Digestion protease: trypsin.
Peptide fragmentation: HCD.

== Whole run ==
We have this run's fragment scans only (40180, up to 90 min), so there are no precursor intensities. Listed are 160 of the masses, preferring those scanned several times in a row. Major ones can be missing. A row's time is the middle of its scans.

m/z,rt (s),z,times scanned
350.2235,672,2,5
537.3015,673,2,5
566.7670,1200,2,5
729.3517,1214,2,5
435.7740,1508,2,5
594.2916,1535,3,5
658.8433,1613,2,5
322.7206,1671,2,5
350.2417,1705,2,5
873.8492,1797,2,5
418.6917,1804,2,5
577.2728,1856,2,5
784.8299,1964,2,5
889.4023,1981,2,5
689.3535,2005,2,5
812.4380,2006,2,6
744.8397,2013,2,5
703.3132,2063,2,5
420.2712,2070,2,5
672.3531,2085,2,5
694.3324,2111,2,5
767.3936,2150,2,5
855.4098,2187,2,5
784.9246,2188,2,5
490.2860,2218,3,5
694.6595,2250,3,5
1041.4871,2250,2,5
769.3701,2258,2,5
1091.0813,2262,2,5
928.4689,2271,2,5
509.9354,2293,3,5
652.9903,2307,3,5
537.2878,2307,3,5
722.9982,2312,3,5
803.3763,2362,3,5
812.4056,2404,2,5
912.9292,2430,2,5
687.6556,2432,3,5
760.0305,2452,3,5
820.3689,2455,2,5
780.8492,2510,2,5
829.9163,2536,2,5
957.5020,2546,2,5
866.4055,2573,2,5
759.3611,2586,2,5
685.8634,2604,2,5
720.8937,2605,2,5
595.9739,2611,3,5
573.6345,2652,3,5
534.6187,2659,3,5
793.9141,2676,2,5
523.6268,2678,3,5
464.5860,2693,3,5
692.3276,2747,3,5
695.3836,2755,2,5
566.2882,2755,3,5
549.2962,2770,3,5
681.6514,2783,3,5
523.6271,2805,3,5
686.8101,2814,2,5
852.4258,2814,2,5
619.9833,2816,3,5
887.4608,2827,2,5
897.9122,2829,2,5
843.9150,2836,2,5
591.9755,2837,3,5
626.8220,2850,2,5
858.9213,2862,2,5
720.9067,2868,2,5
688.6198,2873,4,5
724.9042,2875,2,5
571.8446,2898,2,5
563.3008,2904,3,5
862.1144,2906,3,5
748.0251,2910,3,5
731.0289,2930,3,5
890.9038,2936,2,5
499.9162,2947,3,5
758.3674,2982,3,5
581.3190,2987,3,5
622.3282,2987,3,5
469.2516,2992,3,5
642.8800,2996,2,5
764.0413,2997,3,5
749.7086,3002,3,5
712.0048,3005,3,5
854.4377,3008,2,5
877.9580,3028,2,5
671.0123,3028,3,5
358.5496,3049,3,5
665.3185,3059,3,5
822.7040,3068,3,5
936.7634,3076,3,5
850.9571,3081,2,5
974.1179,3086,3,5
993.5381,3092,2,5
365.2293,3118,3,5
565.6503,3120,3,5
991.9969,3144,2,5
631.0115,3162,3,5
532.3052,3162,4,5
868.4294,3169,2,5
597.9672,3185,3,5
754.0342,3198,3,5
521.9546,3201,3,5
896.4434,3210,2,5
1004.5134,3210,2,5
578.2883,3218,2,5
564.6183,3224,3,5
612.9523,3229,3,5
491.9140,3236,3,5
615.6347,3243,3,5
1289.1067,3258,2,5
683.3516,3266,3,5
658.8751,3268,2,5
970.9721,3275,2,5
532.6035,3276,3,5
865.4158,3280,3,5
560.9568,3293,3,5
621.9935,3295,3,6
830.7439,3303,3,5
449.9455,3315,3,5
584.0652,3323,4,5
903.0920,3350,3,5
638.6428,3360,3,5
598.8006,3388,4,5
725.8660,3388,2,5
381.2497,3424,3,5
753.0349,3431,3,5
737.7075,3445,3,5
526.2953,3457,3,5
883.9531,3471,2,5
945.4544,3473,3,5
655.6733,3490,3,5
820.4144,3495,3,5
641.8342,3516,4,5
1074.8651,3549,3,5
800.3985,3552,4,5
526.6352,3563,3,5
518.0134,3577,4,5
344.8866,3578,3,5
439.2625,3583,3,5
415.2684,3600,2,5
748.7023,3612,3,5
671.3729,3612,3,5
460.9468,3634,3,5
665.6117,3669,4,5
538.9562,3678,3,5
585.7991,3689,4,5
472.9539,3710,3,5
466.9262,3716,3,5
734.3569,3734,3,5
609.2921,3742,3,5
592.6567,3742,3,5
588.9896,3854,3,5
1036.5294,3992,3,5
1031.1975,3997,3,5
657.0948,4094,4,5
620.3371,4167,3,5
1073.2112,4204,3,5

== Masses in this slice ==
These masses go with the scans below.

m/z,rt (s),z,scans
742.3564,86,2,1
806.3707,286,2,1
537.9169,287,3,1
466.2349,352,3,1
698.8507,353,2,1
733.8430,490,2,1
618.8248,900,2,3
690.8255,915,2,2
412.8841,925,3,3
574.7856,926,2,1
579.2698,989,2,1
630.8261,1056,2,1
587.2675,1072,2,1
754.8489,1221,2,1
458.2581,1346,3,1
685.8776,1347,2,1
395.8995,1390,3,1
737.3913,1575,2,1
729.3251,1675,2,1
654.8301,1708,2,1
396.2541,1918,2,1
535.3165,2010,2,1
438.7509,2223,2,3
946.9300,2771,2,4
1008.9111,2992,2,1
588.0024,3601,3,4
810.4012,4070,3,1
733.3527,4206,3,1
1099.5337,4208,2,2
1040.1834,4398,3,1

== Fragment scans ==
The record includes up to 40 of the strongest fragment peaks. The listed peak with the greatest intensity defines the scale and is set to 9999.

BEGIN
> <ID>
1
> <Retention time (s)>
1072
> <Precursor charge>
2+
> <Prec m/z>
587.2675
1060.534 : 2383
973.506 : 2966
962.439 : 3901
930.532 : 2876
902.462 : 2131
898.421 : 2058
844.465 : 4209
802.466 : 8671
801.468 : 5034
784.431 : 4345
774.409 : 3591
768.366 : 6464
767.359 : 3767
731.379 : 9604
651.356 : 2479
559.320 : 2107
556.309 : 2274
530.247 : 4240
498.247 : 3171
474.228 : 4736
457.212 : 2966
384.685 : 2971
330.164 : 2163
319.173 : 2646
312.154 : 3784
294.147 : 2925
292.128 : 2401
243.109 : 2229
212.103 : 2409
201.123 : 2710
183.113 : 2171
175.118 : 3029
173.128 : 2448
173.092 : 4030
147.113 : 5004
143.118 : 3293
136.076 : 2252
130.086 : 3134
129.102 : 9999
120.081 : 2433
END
Ions assigned: 147.113 is y1, 294.147 is y2, 962.439 is y8, 530.247 is y9^2, 212.103 is b2, 457.212 is b5, 129.102 is y1-H2O, 130.086 is y1-NH3, 498.247 is y9-CH4SO^2, 120.081 is immonium F
Proposed sequence: NPGSTM(+31.99)FIM(+15.99)K
Posterior probability: 0.85

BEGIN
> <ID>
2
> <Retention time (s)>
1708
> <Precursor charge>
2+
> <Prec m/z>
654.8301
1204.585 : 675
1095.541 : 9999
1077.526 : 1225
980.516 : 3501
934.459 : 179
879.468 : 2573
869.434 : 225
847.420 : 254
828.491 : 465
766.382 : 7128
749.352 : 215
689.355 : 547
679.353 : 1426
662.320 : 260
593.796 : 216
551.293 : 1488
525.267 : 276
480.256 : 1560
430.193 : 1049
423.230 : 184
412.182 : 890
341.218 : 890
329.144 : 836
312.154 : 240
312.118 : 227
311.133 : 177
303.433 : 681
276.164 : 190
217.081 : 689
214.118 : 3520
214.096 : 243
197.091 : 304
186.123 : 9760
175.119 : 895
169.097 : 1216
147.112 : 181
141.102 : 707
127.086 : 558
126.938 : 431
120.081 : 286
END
Ions assigned: 175.119 is y1, 276.164 is y2, 423.230 is y3, 480.256 is y4, 551.293 is y5, 679.353 is y6, 766.382 is y7, 879.468 is y8, 980.516 is y9, 1095.541 is y10, 214.118 is b2, 329.144 is b3, 430.193 is b4, 662.320 is y6-NH3, 749.352 is y7-NH3, 1077.526 is y10-H2O, 197.091 is b2-NH3, 311.133 is b3-H2O, 312.118 is b3-NH3, 412.182 is b4-H2O, 525.267 is b5-H2O, 186.123 is a2, 217.081 is DT internal, 120.081 is immonium F
Proposed sequence: NVDTLSQAGFTR
Posterior probability: 0.99

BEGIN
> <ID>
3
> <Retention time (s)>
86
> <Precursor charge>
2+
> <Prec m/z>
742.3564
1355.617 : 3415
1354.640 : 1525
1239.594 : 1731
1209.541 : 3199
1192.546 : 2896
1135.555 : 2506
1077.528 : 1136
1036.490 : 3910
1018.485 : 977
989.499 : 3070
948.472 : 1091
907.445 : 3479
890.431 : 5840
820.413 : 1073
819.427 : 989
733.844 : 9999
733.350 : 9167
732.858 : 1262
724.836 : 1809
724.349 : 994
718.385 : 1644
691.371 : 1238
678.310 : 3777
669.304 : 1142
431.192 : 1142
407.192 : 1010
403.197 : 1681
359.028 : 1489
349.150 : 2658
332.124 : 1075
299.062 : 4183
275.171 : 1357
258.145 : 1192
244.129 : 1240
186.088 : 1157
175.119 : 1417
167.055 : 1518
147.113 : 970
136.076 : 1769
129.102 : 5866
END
Ions assigned: 147.113 is y1, 691.371 is y6, 820.413 is y7, 907.445 is y8, 1036.490 is y9, 1135.555 is y10, 186.088 is b2, 349.150 is b3, 669.304 is b12^2, 129.102 is y1-H2O, 1018.485 is y9-H2O, 332.124 is b3-NH3, 431.192 is b4-NH3, 733.350 is prec-H2O^2, 733.844 is prec-NH3^2, 136.076 is immonium Y
Proposed sequence: QGYVESESNNKTK
Posterior probability: 0.99

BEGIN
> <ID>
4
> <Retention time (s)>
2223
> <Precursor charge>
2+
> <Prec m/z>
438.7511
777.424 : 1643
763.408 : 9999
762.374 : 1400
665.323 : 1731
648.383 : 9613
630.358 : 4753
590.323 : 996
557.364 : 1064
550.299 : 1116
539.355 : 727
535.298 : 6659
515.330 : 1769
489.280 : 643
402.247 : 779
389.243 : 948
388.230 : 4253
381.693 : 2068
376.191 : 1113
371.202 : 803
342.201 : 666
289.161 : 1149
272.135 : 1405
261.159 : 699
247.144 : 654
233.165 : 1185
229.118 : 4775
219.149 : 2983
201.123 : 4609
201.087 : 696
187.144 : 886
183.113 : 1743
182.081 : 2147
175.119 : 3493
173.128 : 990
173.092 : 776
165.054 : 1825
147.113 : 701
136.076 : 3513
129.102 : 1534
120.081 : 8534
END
Ions assigned: -
Proposed sequence: none found

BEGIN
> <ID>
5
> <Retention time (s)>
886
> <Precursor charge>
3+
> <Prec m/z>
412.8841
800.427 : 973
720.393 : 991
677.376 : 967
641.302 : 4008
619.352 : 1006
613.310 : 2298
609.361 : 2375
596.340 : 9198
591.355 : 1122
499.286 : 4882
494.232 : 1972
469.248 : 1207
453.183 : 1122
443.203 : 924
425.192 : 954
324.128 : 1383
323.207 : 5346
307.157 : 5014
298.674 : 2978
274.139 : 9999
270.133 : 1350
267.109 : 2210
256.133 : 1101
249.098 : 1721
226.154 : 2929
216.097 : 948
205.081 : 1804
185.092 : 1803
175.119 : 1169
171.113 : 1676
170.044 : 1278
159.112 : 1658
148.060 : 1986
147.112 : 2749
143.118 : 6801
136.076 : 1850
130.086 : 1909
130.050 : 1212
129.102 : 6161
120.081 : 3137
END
Ions assigned: 274.139 is y3, 499.286 is y5, 596.340 is y6, 298.674 is y6^2, 800.427 is y8, 469.248 is y9^2, 171.113 is b2, 494.232 is b5, 641.302 is b6, 143.118 is a2, 613.310 is a6, 185.092 is PS internal, 226.154 is PK internal, 249.098 is EH-H2O internal, 267.109 is EH internal, 323.207 is PPK internal, 324.128 is EHG internal, 120.081 is immonium F
Proposed sequence: AVEHGFPPKPSA
Posterior probability: 0.99

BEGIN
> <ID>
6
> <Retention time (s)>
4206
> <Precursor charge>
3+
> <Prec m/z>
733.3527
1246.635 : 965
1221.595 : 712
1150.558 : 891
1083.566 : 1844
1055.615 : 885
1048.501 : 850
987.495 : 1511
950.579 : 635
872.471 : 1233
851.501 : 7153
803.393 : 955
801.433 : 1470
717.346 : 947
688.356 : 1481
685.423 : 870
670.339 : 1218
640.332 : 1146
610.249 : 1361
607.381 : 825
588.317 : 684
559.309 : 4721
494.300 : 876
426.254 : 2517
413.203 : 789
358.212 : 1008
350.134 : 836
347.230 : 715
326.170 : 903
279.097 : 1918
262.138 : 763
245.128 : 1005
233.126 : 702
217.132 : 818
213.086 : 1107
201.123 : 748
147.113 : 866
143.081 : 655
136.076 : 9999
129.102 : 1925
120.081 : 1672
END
Ions assigned: 147.113 is y1, 262.138 is y2, 559.309 is y5, 688.356 is y6, 801.433 is y7, 872.471 is y8, 987.495 is y9, 1150.558 is y10, 1221.595 is y11, 279.097 is b2, 717.346 is b6, 1048.501 is b9, 129.102 is y1-H2O, 670.339 is y6-H2O, 201.123 is SI internal, 213.086 is PD internal, 326.170 is DLP internal, 350.134 is AYD internal, 413.203 is PSID internal, 610.249 is PYAYD internal, 136.076 is immonium Y
Proposed sequence: YDLPDLPYAYDALEPSIDK
Posterior probability: 0.99

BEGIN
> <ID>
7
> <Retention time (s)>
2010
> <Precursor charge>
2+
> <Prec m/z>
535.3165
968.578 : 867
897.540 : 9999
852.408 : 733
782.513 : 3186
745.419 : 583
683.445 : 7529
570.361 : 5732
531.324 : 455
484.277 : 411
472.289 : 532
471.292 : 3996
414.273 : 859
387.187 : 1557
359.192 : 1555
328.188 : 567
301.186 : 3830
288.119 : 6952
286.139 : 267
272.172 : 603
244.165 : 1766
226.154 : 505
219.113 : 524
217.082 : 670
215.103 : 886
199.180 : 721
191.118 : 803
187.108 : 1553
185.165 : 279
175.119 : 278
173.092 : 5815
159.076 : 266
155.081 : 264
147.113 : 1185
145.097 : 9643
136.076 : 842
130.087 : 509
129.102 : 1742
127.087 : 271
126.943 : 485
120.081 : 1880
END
Ions assigned: 147.113 is y1, 244.165 is y2, 301.186 is y3, 414.273 is y4, 471.292 is y5, 570.361 is y6, 683.445 is y7, 782.513 is y8, 897.540 is y9, 968.578 is y10, 173.092 is b2, 288.119 is b3, 387.187 is b4, 129.102 is y1-H2O, 130.087 is y1-NH3, 226.154 is y2-H2O, 155.081 is b2-H2O, 145.097 is a2, 359.192 is a4, 187.108 is DV-CO internal, 215.103 is DV internal, 286.139 is ADV internal, 328.188 is DVI internal
Proposed sequence: TADVIVGIGPK
Posterior probability: 0.99

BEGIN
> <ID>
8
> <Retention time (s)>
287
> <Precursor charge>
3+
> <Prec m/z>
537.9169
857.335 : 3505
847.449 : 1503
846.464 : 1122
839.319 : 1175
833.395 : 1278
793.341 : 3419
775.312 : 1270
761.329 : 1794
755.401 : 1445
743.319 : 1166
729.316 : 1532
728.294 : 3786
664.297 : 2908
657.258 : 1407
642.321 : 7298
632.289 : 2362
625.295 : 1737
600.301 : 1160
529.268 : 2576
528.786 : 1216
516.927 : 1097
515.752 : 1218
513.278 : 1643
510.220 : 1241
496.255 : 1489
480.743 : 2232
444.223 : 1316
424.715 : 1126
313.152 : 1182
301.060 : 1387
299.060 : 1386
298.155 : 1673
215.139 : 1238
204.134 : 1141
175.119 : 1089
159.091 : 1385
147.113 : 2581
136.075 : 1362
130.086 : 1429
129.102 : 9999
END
Ions assigned: 147.113 is y1, 510.220 is y4, 657.258 is y5, 728.294 is y6, 857.335 is y7, 513.278 is b5, 642.321 is b6, 755.401 is b7, 129.102 is y1-H2O, 130.086 is y1-NH3, 664.297 is y6-CH4SO, 793.341 is y7-CH4SO, 839.319 is y7-H2O, 496.255 is b5-NH3, 625.295 is b6-NH3, 313.152 is b6-NH3^2
Proposed sequence: KAAQNELEAM(+15.99)M(+15.99)ESK
Posterior probability: 0.99

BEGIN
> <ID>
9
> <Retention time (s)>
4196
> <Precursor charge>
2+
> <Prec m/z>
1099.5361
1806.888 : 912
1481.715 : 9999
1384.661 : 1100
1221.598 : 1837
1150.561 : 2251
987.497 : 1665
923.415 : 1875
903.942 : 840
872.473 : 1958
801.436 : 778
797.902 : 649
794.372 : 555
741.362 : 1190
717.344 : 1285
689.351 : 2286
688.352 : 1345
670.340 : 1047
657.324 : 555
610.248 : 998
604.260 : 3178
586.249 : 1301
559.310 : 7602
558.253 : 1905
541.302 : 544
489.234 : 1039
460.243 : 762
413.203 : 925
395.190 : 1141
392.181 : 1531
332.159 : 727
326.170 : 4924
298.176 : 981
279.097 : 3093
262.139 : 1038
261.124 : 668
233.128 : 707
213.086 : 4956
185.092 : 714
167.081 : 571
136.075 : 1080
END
The same neutral mass as scan 6, at another charge and at about the same time. Recurring here: that scan's y2, y5, y6, y7, y8, y9, y10 and y11.
Ions assigned: 262.139 is y2, 559.310 is y5, 688.352 is y6, 801.436 is y7, 872.473 is y8, 987.497 is y9, 1150.561 is y10, 1221.598 is y11, 1384.661 is y12, 1481.715 is y13, 741.362 is y13^2, 797.902 is y14^2, 1806.888 is y16, 903.942 is y16^2, 279.097 is b2, 392.181 is b3, 489.234 is b4, 604.260 is b5, 717.344 is b6, 541.302 is y5-H2O, 670.340 is y6-H2O, 586.249 is b5-H2O, 689.351 is a6, 167.081 is PS-H2O internal, 185.092 is PS internal, 213.086 is PD internal, 233.128 is PY-CO internal, 261.124 is PY internal, 298.176 is PSI internal, 326.170 is DLP internal, 332.159 is PYA internal, 413.203 is PSID internal, 610.248 is PYAYD internal, 657.324 is PDLPYA internal, 136.075 is immonium Y
Proposed sequence: YDLPDLPYAYDALEPSIDK
Posterior probability: 0.99

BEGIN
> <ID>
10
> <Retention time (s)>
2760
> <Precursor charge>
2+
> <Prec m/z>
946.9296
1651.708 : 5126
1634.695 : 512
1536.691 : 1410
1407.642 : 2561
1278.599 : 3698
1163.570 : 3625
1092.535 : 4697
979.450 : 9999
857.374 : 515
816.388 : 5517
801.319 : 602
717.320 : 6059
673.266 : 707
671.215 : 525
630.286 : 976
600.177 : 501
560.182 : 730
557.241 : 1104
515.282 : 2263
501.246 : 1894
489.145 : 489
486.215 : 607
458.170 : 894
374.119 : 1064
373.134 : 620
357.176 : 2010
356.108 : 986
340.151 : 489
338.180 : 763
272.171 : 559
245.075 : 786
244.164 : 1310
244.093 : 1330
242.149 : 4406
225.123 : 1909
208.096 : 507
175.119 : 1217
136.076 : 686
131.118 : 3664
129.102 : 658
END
Ions assigned: 175.119 is y1, 338.180 is y2, 501.246 is y3, 630.286 is y4, 717.320 is y5, 816.388 is y6, 979.450 is y7, 1092.535 is y8, 1163.570 is y9, 1278.599 is y10, 1407.642 is y11, 1536.691 is y12, 1651.708 is y13, 242.149 is b2, 357.176 is b3, 486.215 is b4, 801.319 is b7, 1634.695 is y13-NH3, 225.123 is b2-NH3, 340.151 is b3-NH3, 244.093 is QD internal, 245.075 is DE internal, 356.108 is DEE-H2O internal, 373.134 is QDE internal, 374.119 is DEE internal, 489.145 is DEED internal, 136.076 is immonium Y
Proposed sequence: LQDEEDALYVSEYYR
Posterior probability: 0.99

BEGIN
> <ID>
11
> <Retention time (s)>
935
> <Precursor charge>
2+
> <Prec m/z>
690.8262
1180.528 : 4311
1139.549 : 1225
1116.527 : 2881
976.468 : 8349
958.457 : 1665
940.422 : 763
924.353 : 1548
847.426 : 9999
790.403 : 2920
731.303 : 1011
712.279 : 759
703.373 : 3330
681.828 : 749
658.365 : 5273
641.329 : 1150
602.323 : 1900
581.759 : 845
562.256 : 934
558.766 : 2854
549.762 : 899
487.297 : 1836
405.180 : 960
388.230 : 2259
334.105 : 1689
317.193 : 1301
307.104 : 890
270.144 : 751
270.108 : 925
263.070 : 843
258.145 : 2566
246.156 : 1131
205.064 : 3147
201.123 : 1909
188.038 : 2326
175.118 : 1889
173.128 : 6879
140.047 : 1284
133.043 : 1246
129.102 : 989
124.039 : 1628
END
Ions assigned: 175.118 is y1, 246.156 is y2, 317.193 is y3, 388.230 is y4, 487.297 is y5, 602.323 is y6, 703.373 is y7, 790.403 is y8, 847.426 is y9, 976.468 is y10, 562.256 is y11^2, 1180.528 is y12, 201.123 is b2, 258.145 is b3, 405.180 is b4, 958.457 is y10-H2O, 1116.527 is y12-CH4SO, 581.759 is y12-H2O^2, 173.128 is a2, 205.064 is GM(+15.99) internal, 334.105 is GM(+15.99)E internal
Proposed sequence: SIGM(+15.99)EGSTDVAAAR
Posterior probability: 0.99

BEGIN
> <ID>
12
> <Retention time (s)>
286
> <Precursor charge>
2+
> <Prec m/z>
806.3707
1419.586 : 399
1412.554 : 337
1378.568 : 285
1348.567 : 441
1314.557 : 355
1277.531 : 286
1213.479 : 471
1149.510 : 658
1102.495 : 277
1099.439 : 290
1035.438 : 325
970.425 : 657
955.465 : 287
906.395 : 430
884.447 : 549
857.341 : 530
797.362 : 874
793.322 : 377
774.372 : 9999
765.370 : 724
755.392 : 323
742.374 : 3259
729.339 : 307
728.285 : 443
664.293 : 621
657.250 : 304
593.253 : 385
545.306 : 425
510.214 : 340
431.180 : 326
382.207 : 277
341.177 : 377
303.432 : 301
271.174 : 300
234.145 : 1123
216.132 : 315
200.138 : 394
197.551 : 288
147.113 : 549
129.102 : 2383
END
The same neutral mass as scan 8, at another charge and at about the same time. Recurring here: that scan's b7, y1, y4, y5, y6 and y7.
Ions assigned: 147.113 is y1, 234.145 is y2, 510.214 is y4, 657.250 is y5, 728.285 is y6, 857.341 is y7, 970.425 is y8, 1099.439 is y9, 1213.479 is y10, 200.138 is b2, 271.174 is b3, 755.392 is b7, 884.447 is b8, 955.465 is b9, 1102.495 is b10, 1378.568 is b12, 129.102 is y1-H2O, 216.132 is y2-H2O, 593.253 is y5-CH4SO, 664.293 is y6-CH4SO, 382.207 is b4-NH3, 797.362 is prec-H2O^2
Proposed sequence: KAAQNELEAM(+15.99)M(+15.99)ESK
Posterior probability: 0.99

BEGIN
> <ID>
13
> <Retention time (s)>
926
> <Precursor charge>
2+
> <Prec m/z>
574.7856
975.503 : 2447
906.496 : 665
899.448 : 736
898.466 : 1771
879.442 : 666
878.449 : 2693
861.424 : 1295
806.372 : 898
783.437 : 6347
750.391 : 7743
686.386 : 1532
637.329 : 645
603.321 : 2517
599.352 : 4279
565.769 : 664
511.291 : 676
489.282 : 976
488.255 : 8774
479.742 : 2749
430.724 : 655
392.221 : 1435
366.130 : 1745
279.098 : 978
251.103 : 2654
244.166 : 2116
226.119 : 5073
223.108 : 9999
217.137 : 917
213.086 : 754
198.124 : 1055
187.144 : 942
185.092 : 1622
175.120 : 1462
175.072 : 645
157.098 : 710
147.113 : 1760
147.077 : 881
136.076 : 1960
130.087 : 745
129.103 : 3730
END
Ions assigned: 147.113 is y1, 599.352 is y5, 686.386 is y6, 783.437 is y7, 392.221 is y7^2, 898.466 is y8, 251.103 is b2, 366.130 is b3, 129.103 is y1-H2O, 130.087 is y1-NH3, 223.108 is a2, 637.329 is PSPQNI internal, 136.076 is immonium Y
Proposed sequence: SYDPSPQNIK
Posterior probability: 0.99

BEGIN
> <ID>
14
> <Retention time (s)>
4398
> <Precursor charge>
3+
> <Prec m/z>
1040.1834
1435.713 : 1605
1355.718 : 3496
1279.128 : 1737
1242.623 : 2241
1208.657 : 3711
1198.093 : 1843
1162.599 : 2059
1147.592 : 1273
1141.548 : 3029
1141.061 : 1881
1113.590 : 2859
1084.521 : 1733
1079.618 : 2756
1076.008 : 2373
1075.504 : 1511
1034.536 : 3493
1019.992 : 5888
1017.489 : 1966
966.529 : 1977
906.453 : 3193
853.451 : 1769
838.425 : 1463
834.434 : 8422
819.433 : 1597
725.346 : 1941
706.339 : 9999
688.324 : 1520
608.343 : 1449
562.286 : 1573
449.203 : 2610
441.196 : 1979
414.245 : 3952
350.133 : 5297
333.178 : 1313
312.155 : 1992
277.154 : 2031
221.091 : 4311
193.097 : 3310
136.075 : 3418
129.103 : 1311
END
Ions assigned: 608.343 is y5, 834.434 is y7, 1034.536 is y9, 1162.599 is y10, 1435.713 is y12, 1019.992 is y17^2, 1084.521 is y18^2, 1141.061 is y19^2, 1279.128 is y21^2, 221.091 is b2, 350.133 is b3, 449.203 is b4, 562.286 is b5, 725.346 is b6, 838.425 is b7, 129.103 is y1-H2O, 1075.504 is y18-H2O^2, 1076.008 is y18-NH3^2, 193.097 is a2, 277.154 is LY internal, 312.155 is PVD internal, 441.196 is EPVD internal, 688.324 is PEFEGK internal, 136.075 is immonium Y
Proposed sequence: GYEVLYLIEPVDEYC(+57.02)IQSLPEFEGKK
Posterior probability: 0.99

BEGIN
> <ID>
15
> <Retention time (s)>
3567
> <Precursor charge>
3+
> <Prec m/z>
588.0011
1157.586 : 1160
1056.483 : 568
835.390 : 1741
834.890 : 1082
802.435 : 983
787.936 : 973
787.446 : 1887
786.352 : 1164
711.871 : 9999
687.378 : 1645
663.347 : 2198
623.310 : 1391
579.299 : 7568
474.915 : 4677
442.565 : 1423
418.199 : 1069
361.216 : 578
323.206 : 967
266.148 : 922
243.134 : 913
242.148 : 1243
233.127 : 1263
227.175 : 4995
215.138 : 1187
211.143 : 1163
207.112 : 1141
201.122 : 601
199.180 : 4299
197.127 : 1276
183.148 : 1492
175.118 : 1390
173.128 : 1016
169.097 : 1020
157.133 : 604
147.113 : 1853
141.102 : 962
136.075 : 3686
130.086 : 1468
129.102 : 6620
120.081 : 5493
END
Ions assigned: 175.118 is y1, 361.216 is y3, 623.310 is y5, 835.390 is y7, 418.199 is y7^2, 1157.586 is y10, 579.299 is y10^2, 663.347 is y12^2, 711.871 is y13^2, 474.915 is y13^3, 227.175 is b2, 199.180 is a2, 141.102 is PA-CO internal, 169.097 is PA internal, 183.148 is IP-CO internal, 211.143 is IP internal, 266.148 is PPA internal, 323.206 is PPK internal, 120.081 is immonium F
Proposed sequence: IIIPPAPPKPDFDVSR
Posterior probability: 0.99

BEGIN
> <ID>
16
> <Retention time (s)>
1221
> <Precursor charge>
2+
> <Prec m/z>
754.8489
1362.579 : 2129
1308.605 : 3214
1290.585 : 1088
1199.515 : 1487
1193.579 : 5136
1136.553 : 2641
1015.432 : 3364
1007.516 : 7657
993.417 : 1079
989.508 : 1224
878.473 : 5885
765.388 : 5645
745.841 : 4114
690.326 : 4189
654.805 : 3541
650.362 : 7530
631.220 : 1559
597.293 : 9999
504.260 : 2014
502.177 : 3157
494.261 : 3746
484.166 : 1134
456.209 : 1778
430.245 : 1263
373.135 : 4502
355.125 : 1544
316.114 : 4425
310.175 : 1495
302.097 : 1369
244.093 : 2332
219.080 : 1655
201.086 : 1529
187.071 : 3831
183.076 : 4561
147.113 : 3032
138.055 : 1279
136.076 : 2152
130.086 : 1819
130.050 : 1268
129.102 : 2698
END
Ions assigned: 147.113 is y1, 310.175 is y2, 494.261 is y4, 650.362 is y5, 765.388 is y6, 878.473 is y7, 1007.516 is y8, 504.260 is y8^2, 1136.553 is y9, 1193.579 is y10, 597.293 is y10^2, 1308.605 is y11, 654.805 is y11^2, 690.326 is y12^2, 130.050 is b1, 201.086 is b2, 316.114 is b3, 373.135 is b4, 502.177 is b5, 631.220 is b6, 1015.432 is b9, 1199.515 is b11, 1362.579 is b12, 129.102 is y1-H2O, 130.086 is y1-NH3, 989.508 is y8-H2O, 1290.585 is y11-H2O, 183.076 is b2-H2O, 355.125 is b4-H2O, 484.166 is b5-H2O, 745.841 is prec-H2O^2, 187.071 is AD internal, 244.093 is ADG internal, 302.097 is DGE internal, 136.076 is immonium Y
Proposed sequence: (+42.01)-SADGEEIDRPSYK
Posterior probability: 0.99

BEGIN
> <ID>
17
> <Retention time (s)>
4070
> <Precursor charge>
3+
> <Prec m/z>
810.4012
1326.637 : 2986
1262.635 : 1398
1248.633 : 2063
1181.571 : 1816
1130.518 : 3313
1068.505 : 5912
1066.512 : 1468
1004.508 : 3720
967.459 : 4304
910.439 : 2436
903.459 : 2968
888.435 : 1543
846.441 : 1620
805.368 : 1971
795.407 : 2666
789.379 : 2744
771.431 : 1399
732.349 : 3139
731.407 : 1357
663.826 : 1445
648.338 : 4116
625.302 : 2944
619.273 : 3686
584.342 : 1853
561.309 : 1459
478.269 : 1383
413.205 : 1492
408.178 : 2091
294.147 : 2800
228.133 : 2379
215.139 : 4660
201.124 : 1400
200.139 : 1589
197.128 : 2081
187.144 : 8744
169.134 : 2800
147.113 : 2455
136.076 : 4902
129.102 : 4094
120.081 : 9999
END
Ions assigned: 147.113 is y1, 294.147 is y2, 478.269 is y4, 625.302 is y5, 795.407 is y7, 910.439 is y8, 967.459 is y9, 1068.505 is y10, 1181.571 is y11, 215.139 is b2, 771.431 is b7, 129.102 is y1-H2O, 561.309 is y5-CH4SO, 731.407 is y7-CH4SO, 846.441 is y8-CH4SO, 903.459 is y9-CH4SO, 1004.508 is y10-CH4SO, 197.128 is b2-H2O, 413.205 is b4-H2O, 187.144 is a2, 200.139 is IN-CO internal, 201.124 is SI internal, 228.133 is IN internal, 120.081 is immonium F
Proposed sequence: TLESINLESNFLTGDGIM(+15.99)AIM(+15.99)K
Posterior probability: 0.99

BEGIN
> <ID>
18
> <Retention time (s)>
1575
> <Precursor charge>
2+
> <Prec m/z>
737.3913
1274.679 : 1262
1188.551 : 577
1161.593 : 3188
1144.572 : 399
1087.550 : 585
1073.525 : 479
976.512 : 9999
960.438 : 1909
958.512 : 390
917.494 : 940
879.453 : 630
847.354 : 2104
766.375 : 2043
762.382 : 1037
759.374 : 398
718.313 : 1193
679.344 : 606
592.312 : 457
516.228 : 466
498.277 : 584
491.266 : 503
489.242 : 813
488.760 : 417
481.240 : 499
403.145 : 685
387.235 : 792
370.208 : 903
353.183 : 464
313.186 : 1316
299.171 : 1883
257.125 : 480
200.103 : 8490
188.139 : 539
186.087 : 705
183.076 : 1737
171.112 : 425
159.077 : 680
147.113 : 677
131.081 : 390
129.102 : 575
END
Ions assigned: 147.113 is y1, 491.266 is y4, 592.312 is y5, 679.344 is y6, 766.375 is y7, 879.453 is y8, 976.512 is y9, 488.760 is y9^2, 1161.593 is y11, 1274.679 is y12, 200.103 is b2, 313.186 is b3, 370.208 is b4, 129.102 is y1-H2O, 1087.550 is y10-NH3, 1144.572 is y11-NH3, 183.076 is b2-NH3, 353.183 is b4-NH3, 481.240 is b5-NH3, 171.112 is IG internal, 186.087 is GQ internal, 299.171 is QIG internal
Proposed sequence: AQIGQPISSTC(+57.02)IAK
Posterior probability: 0.99

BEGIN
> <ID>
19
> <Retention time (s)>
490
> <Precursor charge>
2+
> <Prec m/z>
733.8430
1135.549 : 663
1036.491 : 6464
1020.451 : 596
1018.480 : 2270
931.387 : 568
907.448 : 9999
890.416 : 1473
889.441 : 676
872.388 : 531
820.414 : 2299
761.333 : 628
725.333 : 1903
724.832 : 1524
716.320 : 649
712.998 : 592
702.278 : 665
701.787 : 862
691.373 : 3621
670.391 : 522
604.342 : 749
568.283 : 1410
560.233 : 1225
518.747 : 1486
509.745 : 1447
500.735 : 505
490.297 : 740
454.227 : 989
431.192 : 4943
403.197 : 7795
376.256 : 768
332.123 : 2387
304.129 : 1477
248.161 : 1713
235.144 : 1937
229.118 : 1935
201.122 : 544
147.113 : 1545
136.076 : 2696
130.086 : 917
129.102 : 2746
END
Relative to scan 3, this peptide measures about 17.03 Da lighter. Shared peaks include scan 3's y1, y6, y7, y8, y9 and y10. Moved by the same mass: scan 3's b3 to 332.123.
Ions assigned: 147.113 is y1, 248.161 is y2, 376.256 is y3, 490.297 is y4, 604.342 is y5, 691.373 is y6, 820.414 is y7, 907.448 is y8, 454.227 is y8^2, 1036.491 is y9, 518.747 is y9^2, 1135.549 is y10, 568.283 is y10^2, 332.123 is b3, 431.192 is b4, 560.233 is b5, 129.102 is y1-H2O, 130.086 is y1-NH3, 889.441 is y8-H2O, 890.416 is y8-NH3, 1018.480 is y9-H2O, 509.745 is y9-H2O^2, 304.129 is a3, 403.197 is a4, 724.832 is prec-H2O^2, 725.333 is prec-NH3^2, 201.122 is VE-CO internal, 229.118 is VE internal, 136.076 is immonium Y
Proposed sequence: (-17.03)-QGYVESESNNKTK
Posterior probability: 0.99

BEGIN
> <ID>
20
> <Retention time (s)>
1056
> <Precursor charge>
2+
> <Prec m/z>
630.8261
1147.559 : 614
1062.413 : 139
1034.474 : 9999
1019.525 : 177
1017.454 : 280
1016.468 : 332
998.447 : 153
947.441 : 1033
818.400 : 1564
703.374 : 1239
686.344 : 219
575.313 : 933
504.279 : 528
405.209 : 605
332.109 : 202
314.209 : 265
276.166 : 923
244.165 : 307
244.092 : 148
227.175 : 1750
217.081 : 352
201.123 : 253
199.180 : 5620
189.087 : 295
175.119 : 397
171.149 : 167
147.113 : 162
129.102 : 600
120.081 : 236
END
Ions assigned: 175.119 is y1, 276.166 is y2, 405.209 is y3, 504.279 is y4, 575.313 is y5, 703.374 is y6, 818.400 is y7, 947.441 is y8, 1034.474 is y9, 1147.559 is y10, 227.175 is b2, 314.209 is b3, 1016.468 is y9-H2O, 1017.454 is y9-NH3, 199.180 is a2, 189.087 is SE-CO internal, 201.123 is IS internal, 217.081 is SE internal, 244.092 is DQ internal, 332.109 is SED internal
Proposed sequence: IISEDQAVETR
Posterior probability: 0.99

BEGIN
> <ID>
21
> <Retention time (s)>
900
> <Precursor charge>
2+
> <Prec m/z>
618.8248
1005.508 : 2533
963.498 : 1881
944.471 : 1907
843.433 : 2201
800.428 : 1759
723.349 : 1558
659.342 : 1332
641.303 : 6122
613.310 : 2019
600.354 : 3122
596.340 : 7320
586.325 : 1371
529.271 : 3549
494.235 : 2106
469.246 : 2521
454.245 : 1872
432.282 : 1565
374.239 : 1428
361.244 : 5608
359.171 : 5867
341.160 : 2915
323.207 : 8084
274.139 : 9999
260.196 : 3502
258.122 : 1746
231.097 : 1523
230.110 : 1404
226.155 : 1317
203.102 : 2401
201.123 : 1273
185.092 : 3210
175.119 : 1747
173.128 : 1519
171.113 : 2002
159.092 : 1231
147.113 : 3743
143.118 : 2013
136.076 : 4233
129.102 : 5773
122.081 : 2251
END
Same neutral mass as scan 5, at another charge and at about the same time. Shared peaks include that scan's b2, b5, b6, y3, y6, y8 and y9^2.
Ions assigned: 274.139 is y3, 596.340 is y6, 800.428 is y8, 469.246 is y9^2, 171.113 is b2, 494.235 is b5, 641.303 is b6, 963.498 is b9, 143.118 is a2, 613.310 is a6, 323.207 is PPK internal
Proposed sequence: AVEHGFPPKPSA
Posterior probability: 0.99

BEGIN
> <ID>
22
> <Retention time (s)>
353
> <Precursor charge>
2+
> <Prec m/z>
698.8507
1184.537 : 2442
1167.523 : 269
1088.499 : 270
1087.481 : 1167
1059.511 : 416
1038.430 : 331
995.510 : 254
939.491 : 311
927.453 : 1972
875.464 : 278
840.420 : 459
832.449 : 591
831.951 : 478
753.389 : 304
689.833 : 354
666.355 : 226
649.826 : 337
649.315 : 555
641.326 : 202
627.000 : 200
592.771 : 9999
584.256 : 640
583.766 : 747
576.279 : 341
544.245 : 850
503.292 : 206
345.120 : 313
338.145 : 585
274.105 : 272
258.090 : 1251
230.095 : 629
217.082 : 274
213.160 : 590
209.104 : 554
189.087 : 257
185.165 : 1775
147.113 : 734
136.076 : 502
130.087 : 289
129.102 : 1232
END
Ions assigned: 147.113 is y1, 503.292 is y4, 666.355 is y5, 753.389 is y6, 840.420 is y7, 927.453 is y8, 1087.481 is y9, 544.245 is y9^2, 1184.537 is y10, 592.771 is y10^2, 649.315 is y11^2, 213.160 is b2, 129.102 is y1-H2O, 130.087 is y1-NH3, 583.766 is y10-H2O^2, 584.256 is y10-NH3^2, 185.165 is a2, 230.095 is PC(+57.02)-CO internal, 258.090 is PC(+57.02) internal, 345.120 is PC(+57.02)S internal, 136.076 is immonium Y
Proposed sequence: VLPC(+57.02)SSSYNNKK
Posterior probability: 0.99

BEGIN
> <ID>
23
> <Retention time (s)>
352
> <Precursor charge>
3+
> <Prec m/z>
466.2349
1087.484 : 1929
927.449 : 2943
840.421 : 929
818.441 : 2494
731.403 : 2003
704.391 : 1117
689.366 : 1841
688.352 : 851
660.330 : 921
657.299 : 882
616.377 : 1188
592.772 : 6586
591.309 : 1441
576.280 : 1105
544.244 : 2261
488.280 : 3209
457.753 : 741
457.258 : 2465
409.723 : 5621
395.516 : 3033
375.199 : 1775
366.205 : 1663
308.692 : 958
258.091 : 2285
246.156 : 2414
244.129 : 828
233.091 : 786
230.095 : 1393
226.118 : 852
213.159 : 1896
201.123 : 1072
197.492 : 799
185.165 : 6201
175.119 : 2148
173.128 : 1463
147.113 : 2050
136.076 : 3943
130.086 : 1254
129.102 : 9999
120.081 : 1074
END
The same neutral mass as scan 22, in a different charge state and at about the same time. Recurring here: that scan's b2, y1, y7, y8, y9, y9^2 and y10^2.
Ions assigned: 147.113 is y1, 840.421 is y7, 927.449 is y8, 1087.484 is y9, 544.244 is y9^2, 592.772 is y10^2, 395.516 is y10^3, 213.159 is b2, 129.102 is y1-H2O, 130.086 is y1-NH3, 185.165 is a2, 136.076 is immonium Y
Proposed sequence: VLPC(+57.02)SSSYNNKK
Posterior probability: 0.90
Probable co-eluting peptide: LSDKLEAR/2 at m/z 466.26, with 175.119 is y1, 201.123 is b2, 246.156 is y2, 375.199 is y3, 488.280 is y4, 616.377 is y5, 731.403 is y6, 818.441 is y7

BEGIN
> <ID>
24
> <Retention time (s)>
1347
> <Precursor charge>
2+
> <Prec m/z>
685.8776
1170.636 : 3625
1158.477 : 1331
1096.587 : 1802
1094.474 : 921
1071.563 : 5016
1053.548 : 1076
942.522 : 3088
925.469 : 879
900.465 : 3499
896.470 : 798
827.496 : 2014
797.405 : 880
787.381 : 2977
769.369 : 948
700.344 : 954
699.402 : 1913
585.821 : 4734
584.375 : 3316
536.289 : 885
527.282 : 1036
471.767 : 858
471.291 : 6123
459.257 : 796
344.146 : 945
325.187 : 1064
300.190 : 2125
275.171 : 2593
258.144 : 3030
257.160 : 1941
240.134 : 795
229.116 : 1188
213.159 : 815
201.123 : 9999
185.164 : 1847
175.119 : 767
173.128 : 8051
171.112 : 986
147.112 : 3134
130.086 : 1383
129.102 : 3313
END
Ions assigned: 147.112 is y1, 275.171 is y2, 471.291 is y4, 584.375 is y5, 699.402 is y6, 827.496 is y7, 942.522 is y8, 471.767 is y8^2, 1071.563 is y9, 536.289 is y9^2, 1170.636 is y10, 585.821 is y10^2, 201.123 is b2, 300.190 is b3, 787.381 is b7, 900.465 is b8, 1096.587 is b10, 129.102 is y1-H2O, 130.086 is y1-NH3, 257.160 is y2-H2O, 258.144 is y2-NH3, 1053.548 is y9-H2O, 527.282 is y9-H2O^2, 769.369 is b7-H2O, 173.128 is a2, 185.164 is LV-CO internal, 213.159 is LV internal, 229.116 is VE internal, 325.187 is PVQ internal, 344.146 is VED internal
Proposed sequence: SLVEDKDLPVQK
Posterior probability: 0.98

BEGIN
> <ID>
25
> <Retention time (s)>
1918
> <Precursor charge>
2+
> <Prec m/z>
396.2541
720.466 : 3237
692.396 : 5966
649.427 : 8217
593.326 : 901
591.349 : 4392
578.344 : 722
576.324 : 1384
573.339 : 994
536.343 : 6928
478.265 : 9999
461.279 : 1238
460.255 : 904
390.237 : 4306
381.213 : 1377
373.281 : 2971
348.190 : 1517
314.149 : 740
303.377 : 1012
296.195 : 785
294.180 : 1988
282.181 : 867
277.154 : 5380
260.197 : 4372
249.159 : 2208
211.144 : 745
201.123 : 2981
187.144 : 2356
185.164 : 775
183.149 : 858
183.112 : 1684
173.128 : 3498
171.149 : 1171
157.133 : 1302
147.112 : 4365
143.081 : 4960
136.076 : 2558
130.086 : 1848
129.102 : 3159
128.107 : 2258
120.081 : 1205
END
Ions assigned: 147.112 is y1, 260.197 is y2, 373.281 is y3, 536.343 is y4, 649.427 is y5, 720.466 is y6, 143.081 is b2, 129.102 is y1-H2O, 130.086 is y1-NH3, 348.190 is ALY internal, 390.237 is LYL internal, 136.076 is immonium Y
Proposed sequence: AALYLIK
Posterior probability: 0.98

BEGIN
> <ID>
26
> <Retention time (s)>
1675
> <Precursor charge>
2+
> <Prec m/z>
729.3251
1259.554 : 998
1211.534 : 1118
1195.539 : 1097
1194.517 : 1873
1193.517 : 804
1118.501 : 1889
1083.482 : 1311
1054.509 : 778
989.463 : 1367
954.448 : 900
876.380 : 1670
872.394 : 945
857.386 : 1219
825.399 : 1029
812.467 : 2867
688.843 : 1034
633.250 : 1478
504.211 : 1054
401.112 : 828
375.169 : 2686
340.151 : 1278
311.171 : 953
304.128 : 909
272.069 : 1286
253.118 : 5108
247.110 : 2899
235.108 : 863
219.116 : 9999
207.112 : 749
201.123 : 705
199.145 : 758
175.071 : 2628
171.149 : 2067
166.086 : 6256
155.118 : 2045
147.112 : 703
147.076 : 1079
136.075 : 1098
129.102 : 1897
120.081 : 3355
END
Ions assigned: 166.086 is y1, 253.118 is y2, 340.151 is y3, 825.399 is y7, 954.448 is y8, 1083.482 is y9, 1211.534 is y10, 247.110 is b2, 375.169 is b3, 504.211 is b4, 633.250 is b5, 876.380 is b7, 989.463 is b8, 1118.501 is b9, 235.108 is y2-H2O, 1193.517 is y10-H2O, 1194.517 is y10-NH3, 311.171 is b3-CH4SO, 1054.509 is b9-CH4SO, 219.116 is a2, 147.076 is SS-CO internal, 175.071 is SS internal, 120.081 is immonium F
Proposed sequence: M(+15.99)VQEEKDLESSF
Posterior probability: 0.99

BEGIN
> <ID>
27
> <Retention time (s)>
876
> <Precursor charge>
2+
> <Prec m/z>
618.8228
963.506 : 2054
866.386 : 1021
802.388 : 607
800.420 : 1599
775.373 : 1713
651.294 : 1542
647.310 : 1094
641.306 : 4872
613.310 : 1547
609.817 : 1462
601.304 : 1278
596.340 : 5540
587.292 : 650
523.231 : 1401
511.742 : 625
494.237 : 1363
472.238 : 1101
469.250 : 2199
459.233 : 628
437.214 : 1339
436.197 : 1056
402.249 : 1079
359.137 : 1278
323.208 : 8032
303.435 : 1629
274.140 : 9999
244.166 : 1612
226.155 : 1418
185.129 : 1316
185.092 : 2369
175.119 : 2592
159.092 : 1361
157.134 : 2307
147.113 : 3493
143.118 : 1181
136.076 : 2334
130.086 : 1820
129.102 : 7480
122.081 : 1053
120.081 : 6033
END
Same neutral mass as scan 5, at another charge and at about the same time. Shared peaks include that scan's b5, b6, y3, y6 and y9^2.
Ions assigned: 274.140 is y3, 596.340 is y6, 469.250 is y9^2, 437.214 is b4, 494.237 is b5, 641.306 is b6, 963.506 is b9, 143.118 is a2, 613.310 is a6, 609.817 is prec-H2O^2, 185.092 is PS internal, 226.155 is PK internal, 323.208 is PPK internal, 120.081 is immonium F
Proposed sequence: AVEHGFPPKPSA
Posterior probability: 0.80

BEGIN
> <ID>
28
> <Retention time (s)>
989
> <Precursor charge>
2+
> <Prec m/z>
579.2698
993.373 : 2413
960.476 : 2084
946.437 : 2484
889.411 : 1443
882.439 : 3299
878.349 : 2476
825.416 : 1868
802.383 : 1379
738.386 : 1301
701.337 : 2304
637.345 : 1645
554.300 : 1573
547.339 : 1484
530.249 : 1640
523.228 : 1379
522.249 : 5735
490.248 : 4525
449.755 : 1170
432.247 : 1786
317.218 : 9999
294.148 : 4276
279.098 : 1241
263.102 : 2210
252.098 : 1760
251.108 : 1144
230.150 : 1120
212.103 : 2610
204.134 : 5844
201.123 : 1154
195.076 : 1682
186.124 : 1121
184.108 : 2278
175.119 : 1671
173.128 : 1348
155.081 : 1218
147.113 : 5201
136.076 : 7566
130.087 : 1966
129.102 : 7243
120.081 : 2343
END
Against scan 1, this peptide measures about 16.00 Da lighter. Shared peaks include that scan's b2, y1 and y2. Shifted by that mass, divided by the ion's charge: that scan's y8 to 946.437, y9^2 to 522.249.
Ions assigned: 147.113 is y1, 294.148 is y2, 554.300 is y4, 701.337 is y5, 802.383 is y6, 889.411 is y7, 946.437 is y8, 522.249 is y9^2, 212.103 is b2, 129.102 is y1-H2O, 130.087 is y1-NH3, 230.150 is y2-CH4SO, 738.386 is y6-CH4SO, 825.416 is y7-CH4SO, 882.439 is y8-CH4SO, 490.248 is y9-CH4SO^2, 195.076 is b2-NH3, 252.098 is b3-NH3, 184.108 is a2, 120.081 is immonium F
Proposed sequence: NPGSTM(+15.99)FIM(+15.99)K
Posterior probability: 0.99

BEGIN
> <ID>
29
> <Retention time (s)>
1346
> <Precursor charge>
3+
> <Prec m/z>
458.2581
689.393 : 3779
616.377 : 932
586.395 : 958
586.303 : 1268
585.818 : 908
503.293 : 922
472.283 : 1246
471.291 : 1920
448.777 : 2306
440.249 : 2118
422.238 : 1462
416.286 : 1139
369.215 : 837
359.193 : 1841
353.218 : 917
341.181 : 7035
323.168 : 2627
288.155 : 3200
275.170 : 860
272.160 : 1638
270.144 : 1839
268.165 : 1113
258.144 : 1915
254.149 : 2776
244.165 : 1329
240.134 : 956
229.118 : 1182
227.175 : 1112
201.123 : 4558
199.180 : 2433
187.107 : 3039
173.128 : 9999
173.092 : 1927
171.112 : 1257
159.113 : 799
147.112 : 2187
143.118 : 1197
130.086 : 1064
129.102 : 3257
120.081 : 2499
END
Ions assigned: 147.112 is y1, 275.170 is y2, 471.291 is y4, 585.818 is y10^2, 201.123 is b2, 129.102 is y1-H2O, 130.086 is y1-NH3, 258.144 is y2-NH3, 173.128 is a2
Proposed sequence: SLVEDKDLPVQK via the M+2 peak
Posterior probability: 0.60
Competing matches: SLVEDKDIPVQK via the M+2 peak (prob. 0.25)

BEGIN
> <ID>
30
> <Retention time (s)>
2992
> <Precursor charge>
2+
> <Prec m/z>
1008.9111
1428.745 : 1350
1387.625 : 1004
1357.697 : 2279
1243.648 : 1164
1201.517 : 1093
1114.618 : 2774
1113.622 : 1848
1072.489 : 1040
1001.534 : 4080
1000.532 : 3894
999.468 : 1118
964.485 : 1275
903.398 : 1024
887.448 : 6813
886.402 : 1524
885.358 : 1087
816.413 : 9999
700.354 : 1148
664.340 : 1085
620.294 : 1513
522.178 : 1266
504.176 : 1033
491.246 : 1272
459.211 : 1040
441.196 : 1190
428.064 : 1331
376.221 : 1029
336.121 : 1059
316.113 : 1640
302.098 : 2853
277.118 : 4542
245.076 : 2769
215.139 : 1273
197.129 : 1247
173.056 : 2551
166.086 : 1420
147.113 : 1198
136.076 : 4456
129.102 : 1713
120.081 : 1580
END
Ions assigned: 166.086 is y1, 700.354 is b7, 886.402 is b9, 1072.489 is b11, 1201.517 is b12, 277.118 is y2-H2O, 129.102 is a2, 302.098 is GDE internal, 316.113 is EGE internal, 336.121 is YGD internal, 120.081 is immonium F, 136.076 is immonium Y
Proposed sequence: VGIETAEGEGEEEGYGDEF
Posterior probability: 0.90

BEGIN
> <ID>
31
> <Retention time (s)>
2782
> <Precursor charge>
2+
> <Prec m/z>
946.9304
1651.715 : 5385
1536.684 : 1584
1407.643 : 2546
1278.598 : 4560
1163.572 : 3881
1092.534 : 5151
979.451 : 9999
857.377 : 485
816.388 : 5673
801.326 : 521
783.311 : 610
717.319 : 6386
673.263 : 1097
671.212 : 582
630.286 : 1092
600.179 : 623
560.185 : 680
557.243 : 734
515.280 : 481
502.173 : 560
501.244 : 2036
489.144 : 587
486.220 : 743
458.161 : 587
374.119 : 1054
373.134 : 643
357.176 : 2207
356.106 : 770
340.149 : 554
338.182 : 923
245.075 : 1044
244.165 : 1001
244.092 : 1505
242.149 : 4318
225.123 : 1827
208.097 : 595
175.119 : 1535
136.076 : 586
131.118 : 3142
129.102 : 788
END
The same precursor as scan 10 and at about the same time. Shared peaks include that scan's y6, y7, y8, y9, y10, y11, y12 and y13.
Ions assigned: 175.119 is y1, 338.182 is y2, 501.244 is y3, 630.286 is y4, 717.319 is y5, 816.388 is y6, 979.451 is y7, 1092.534 is y8, 1163.572 is y9, 1278.598 is y10, 1407.643 is y11, 1536.684 is y12, 1651.715 is y13, 242.149 is b2, 357.176 is b3, 486.220 is b4, 801.326 is b7, 225.123 is b2-NH3, 340.149 is b3-NH3, 783.311 is b7-H2O, 244.092 is QD internal, 245.075 is DE internal, 356.106 is DEE-H2O internal, 373.134 is QDE internal, 374.119 is DEE internal, 489.144 is DEED internal, 136.076 is immonium Y
Proposed sequence: LQDEEDALYVSEYYR
Posterior probability: 0.99

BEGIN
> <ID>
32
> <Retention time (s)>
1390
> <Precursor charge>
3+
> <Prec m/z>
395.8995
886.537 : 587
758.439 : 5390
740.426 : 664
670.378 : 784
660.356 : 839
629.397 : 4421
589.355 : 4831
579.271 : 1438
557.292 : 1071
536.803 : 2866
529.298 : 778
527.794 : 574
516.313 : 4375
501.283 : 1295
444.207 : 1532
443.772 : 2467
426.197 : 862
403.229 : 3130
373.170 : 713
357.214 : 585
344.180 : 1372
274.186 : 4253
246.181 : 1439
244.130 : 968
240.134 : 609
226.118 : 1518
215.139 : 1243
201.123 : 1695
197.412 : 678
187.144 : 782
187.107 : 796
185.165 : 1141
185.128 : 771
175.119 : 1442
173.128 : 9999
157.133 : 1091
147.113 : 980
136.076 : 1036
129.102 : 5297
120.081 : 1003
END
Ions assigned: 175.119 is y1, 274.186 is y2, 403.229 is y3, 516.313 is y4, 629.397 is y5, 758.439 is y6, 886.537 is y7, 443.772 is y7^2, 501.283 is y8^2, 536.803 is y9^2, 185.128 is b2, 557.292 is b5, 670.378 is b6, 740.426 is y6-H2O, 527.794 is y9-H2O^2, 157.133 is a2, 529.298 is a5, 244.130 is DK internal, 373.170 is DKE internal, 444.207 is ADKE internal
Proposed sequence: IADKEILEVR
Posterior probability: 0.99

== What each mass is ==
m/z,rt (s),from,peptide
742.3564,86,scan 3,QGYVESESNNKTK
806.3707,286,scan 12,KAAQNELEAM(+15.99)M(+15.99)ESK
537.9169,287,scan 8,KAAQNELEAM(+15.99)M(+15.99)ESK
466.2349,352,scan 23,VLPC(+57.02)SSSYNNKK
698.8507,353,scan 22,VLPC(+57.02)SSSYNNKK
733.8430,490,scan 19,(-17.03)-QGYVESESNNKTK
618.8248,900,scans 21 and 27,AVEHGFPPKPSA
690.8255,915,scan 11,SIGM(+15.99)EGSTDVAAAR
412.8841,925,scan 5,AVEHGFPPKPSA
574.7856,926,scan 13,SYDPSPQNIK
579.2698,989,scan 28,NPGSTM(+15.99)FIM(+15.99)K
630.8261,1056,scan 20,IISEDQAVETR
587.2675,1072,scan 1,NPGSTM(+31.99)FIM(+15.99)K
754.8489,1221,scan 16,(+42.01)-SADGEEIDRPSYK
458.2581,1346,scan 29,SLVEDKDLPVQK via the M+2 peak (I or L uncertain)
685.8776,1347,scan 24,SLVEDKDLPVQK
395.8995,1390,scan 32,IADKEILEVR
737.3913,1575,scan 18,AQIGQPISSTC(+57.02)IAK
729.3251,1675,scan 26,M(+15.99)VQEEKDLESSF
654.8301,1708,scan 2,NVDTLSQAGFTR
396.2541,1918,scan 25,AALYLIK
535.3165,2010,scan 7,TADVIVGIGPK
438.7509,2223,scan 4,unknown
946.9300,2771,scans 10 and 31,LQDEEDALYVSEYYR
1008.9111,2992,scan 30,VGIETAEGEGEEEGYGDEF
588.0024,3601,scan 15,IIIPPAPPKPDFDVSR
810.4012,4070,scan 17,TLESINLESNFLTGDGIM(+15.99)AIM(+15.99)K
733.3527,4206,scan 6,YDLPDLPYAYDALEPSIDK
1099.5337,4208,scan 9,YDLPDLPYAYDALEPSIDK
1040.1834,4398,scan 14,GYEVLYLIEPVDEYC(+57.02)IQSLPEFEGKK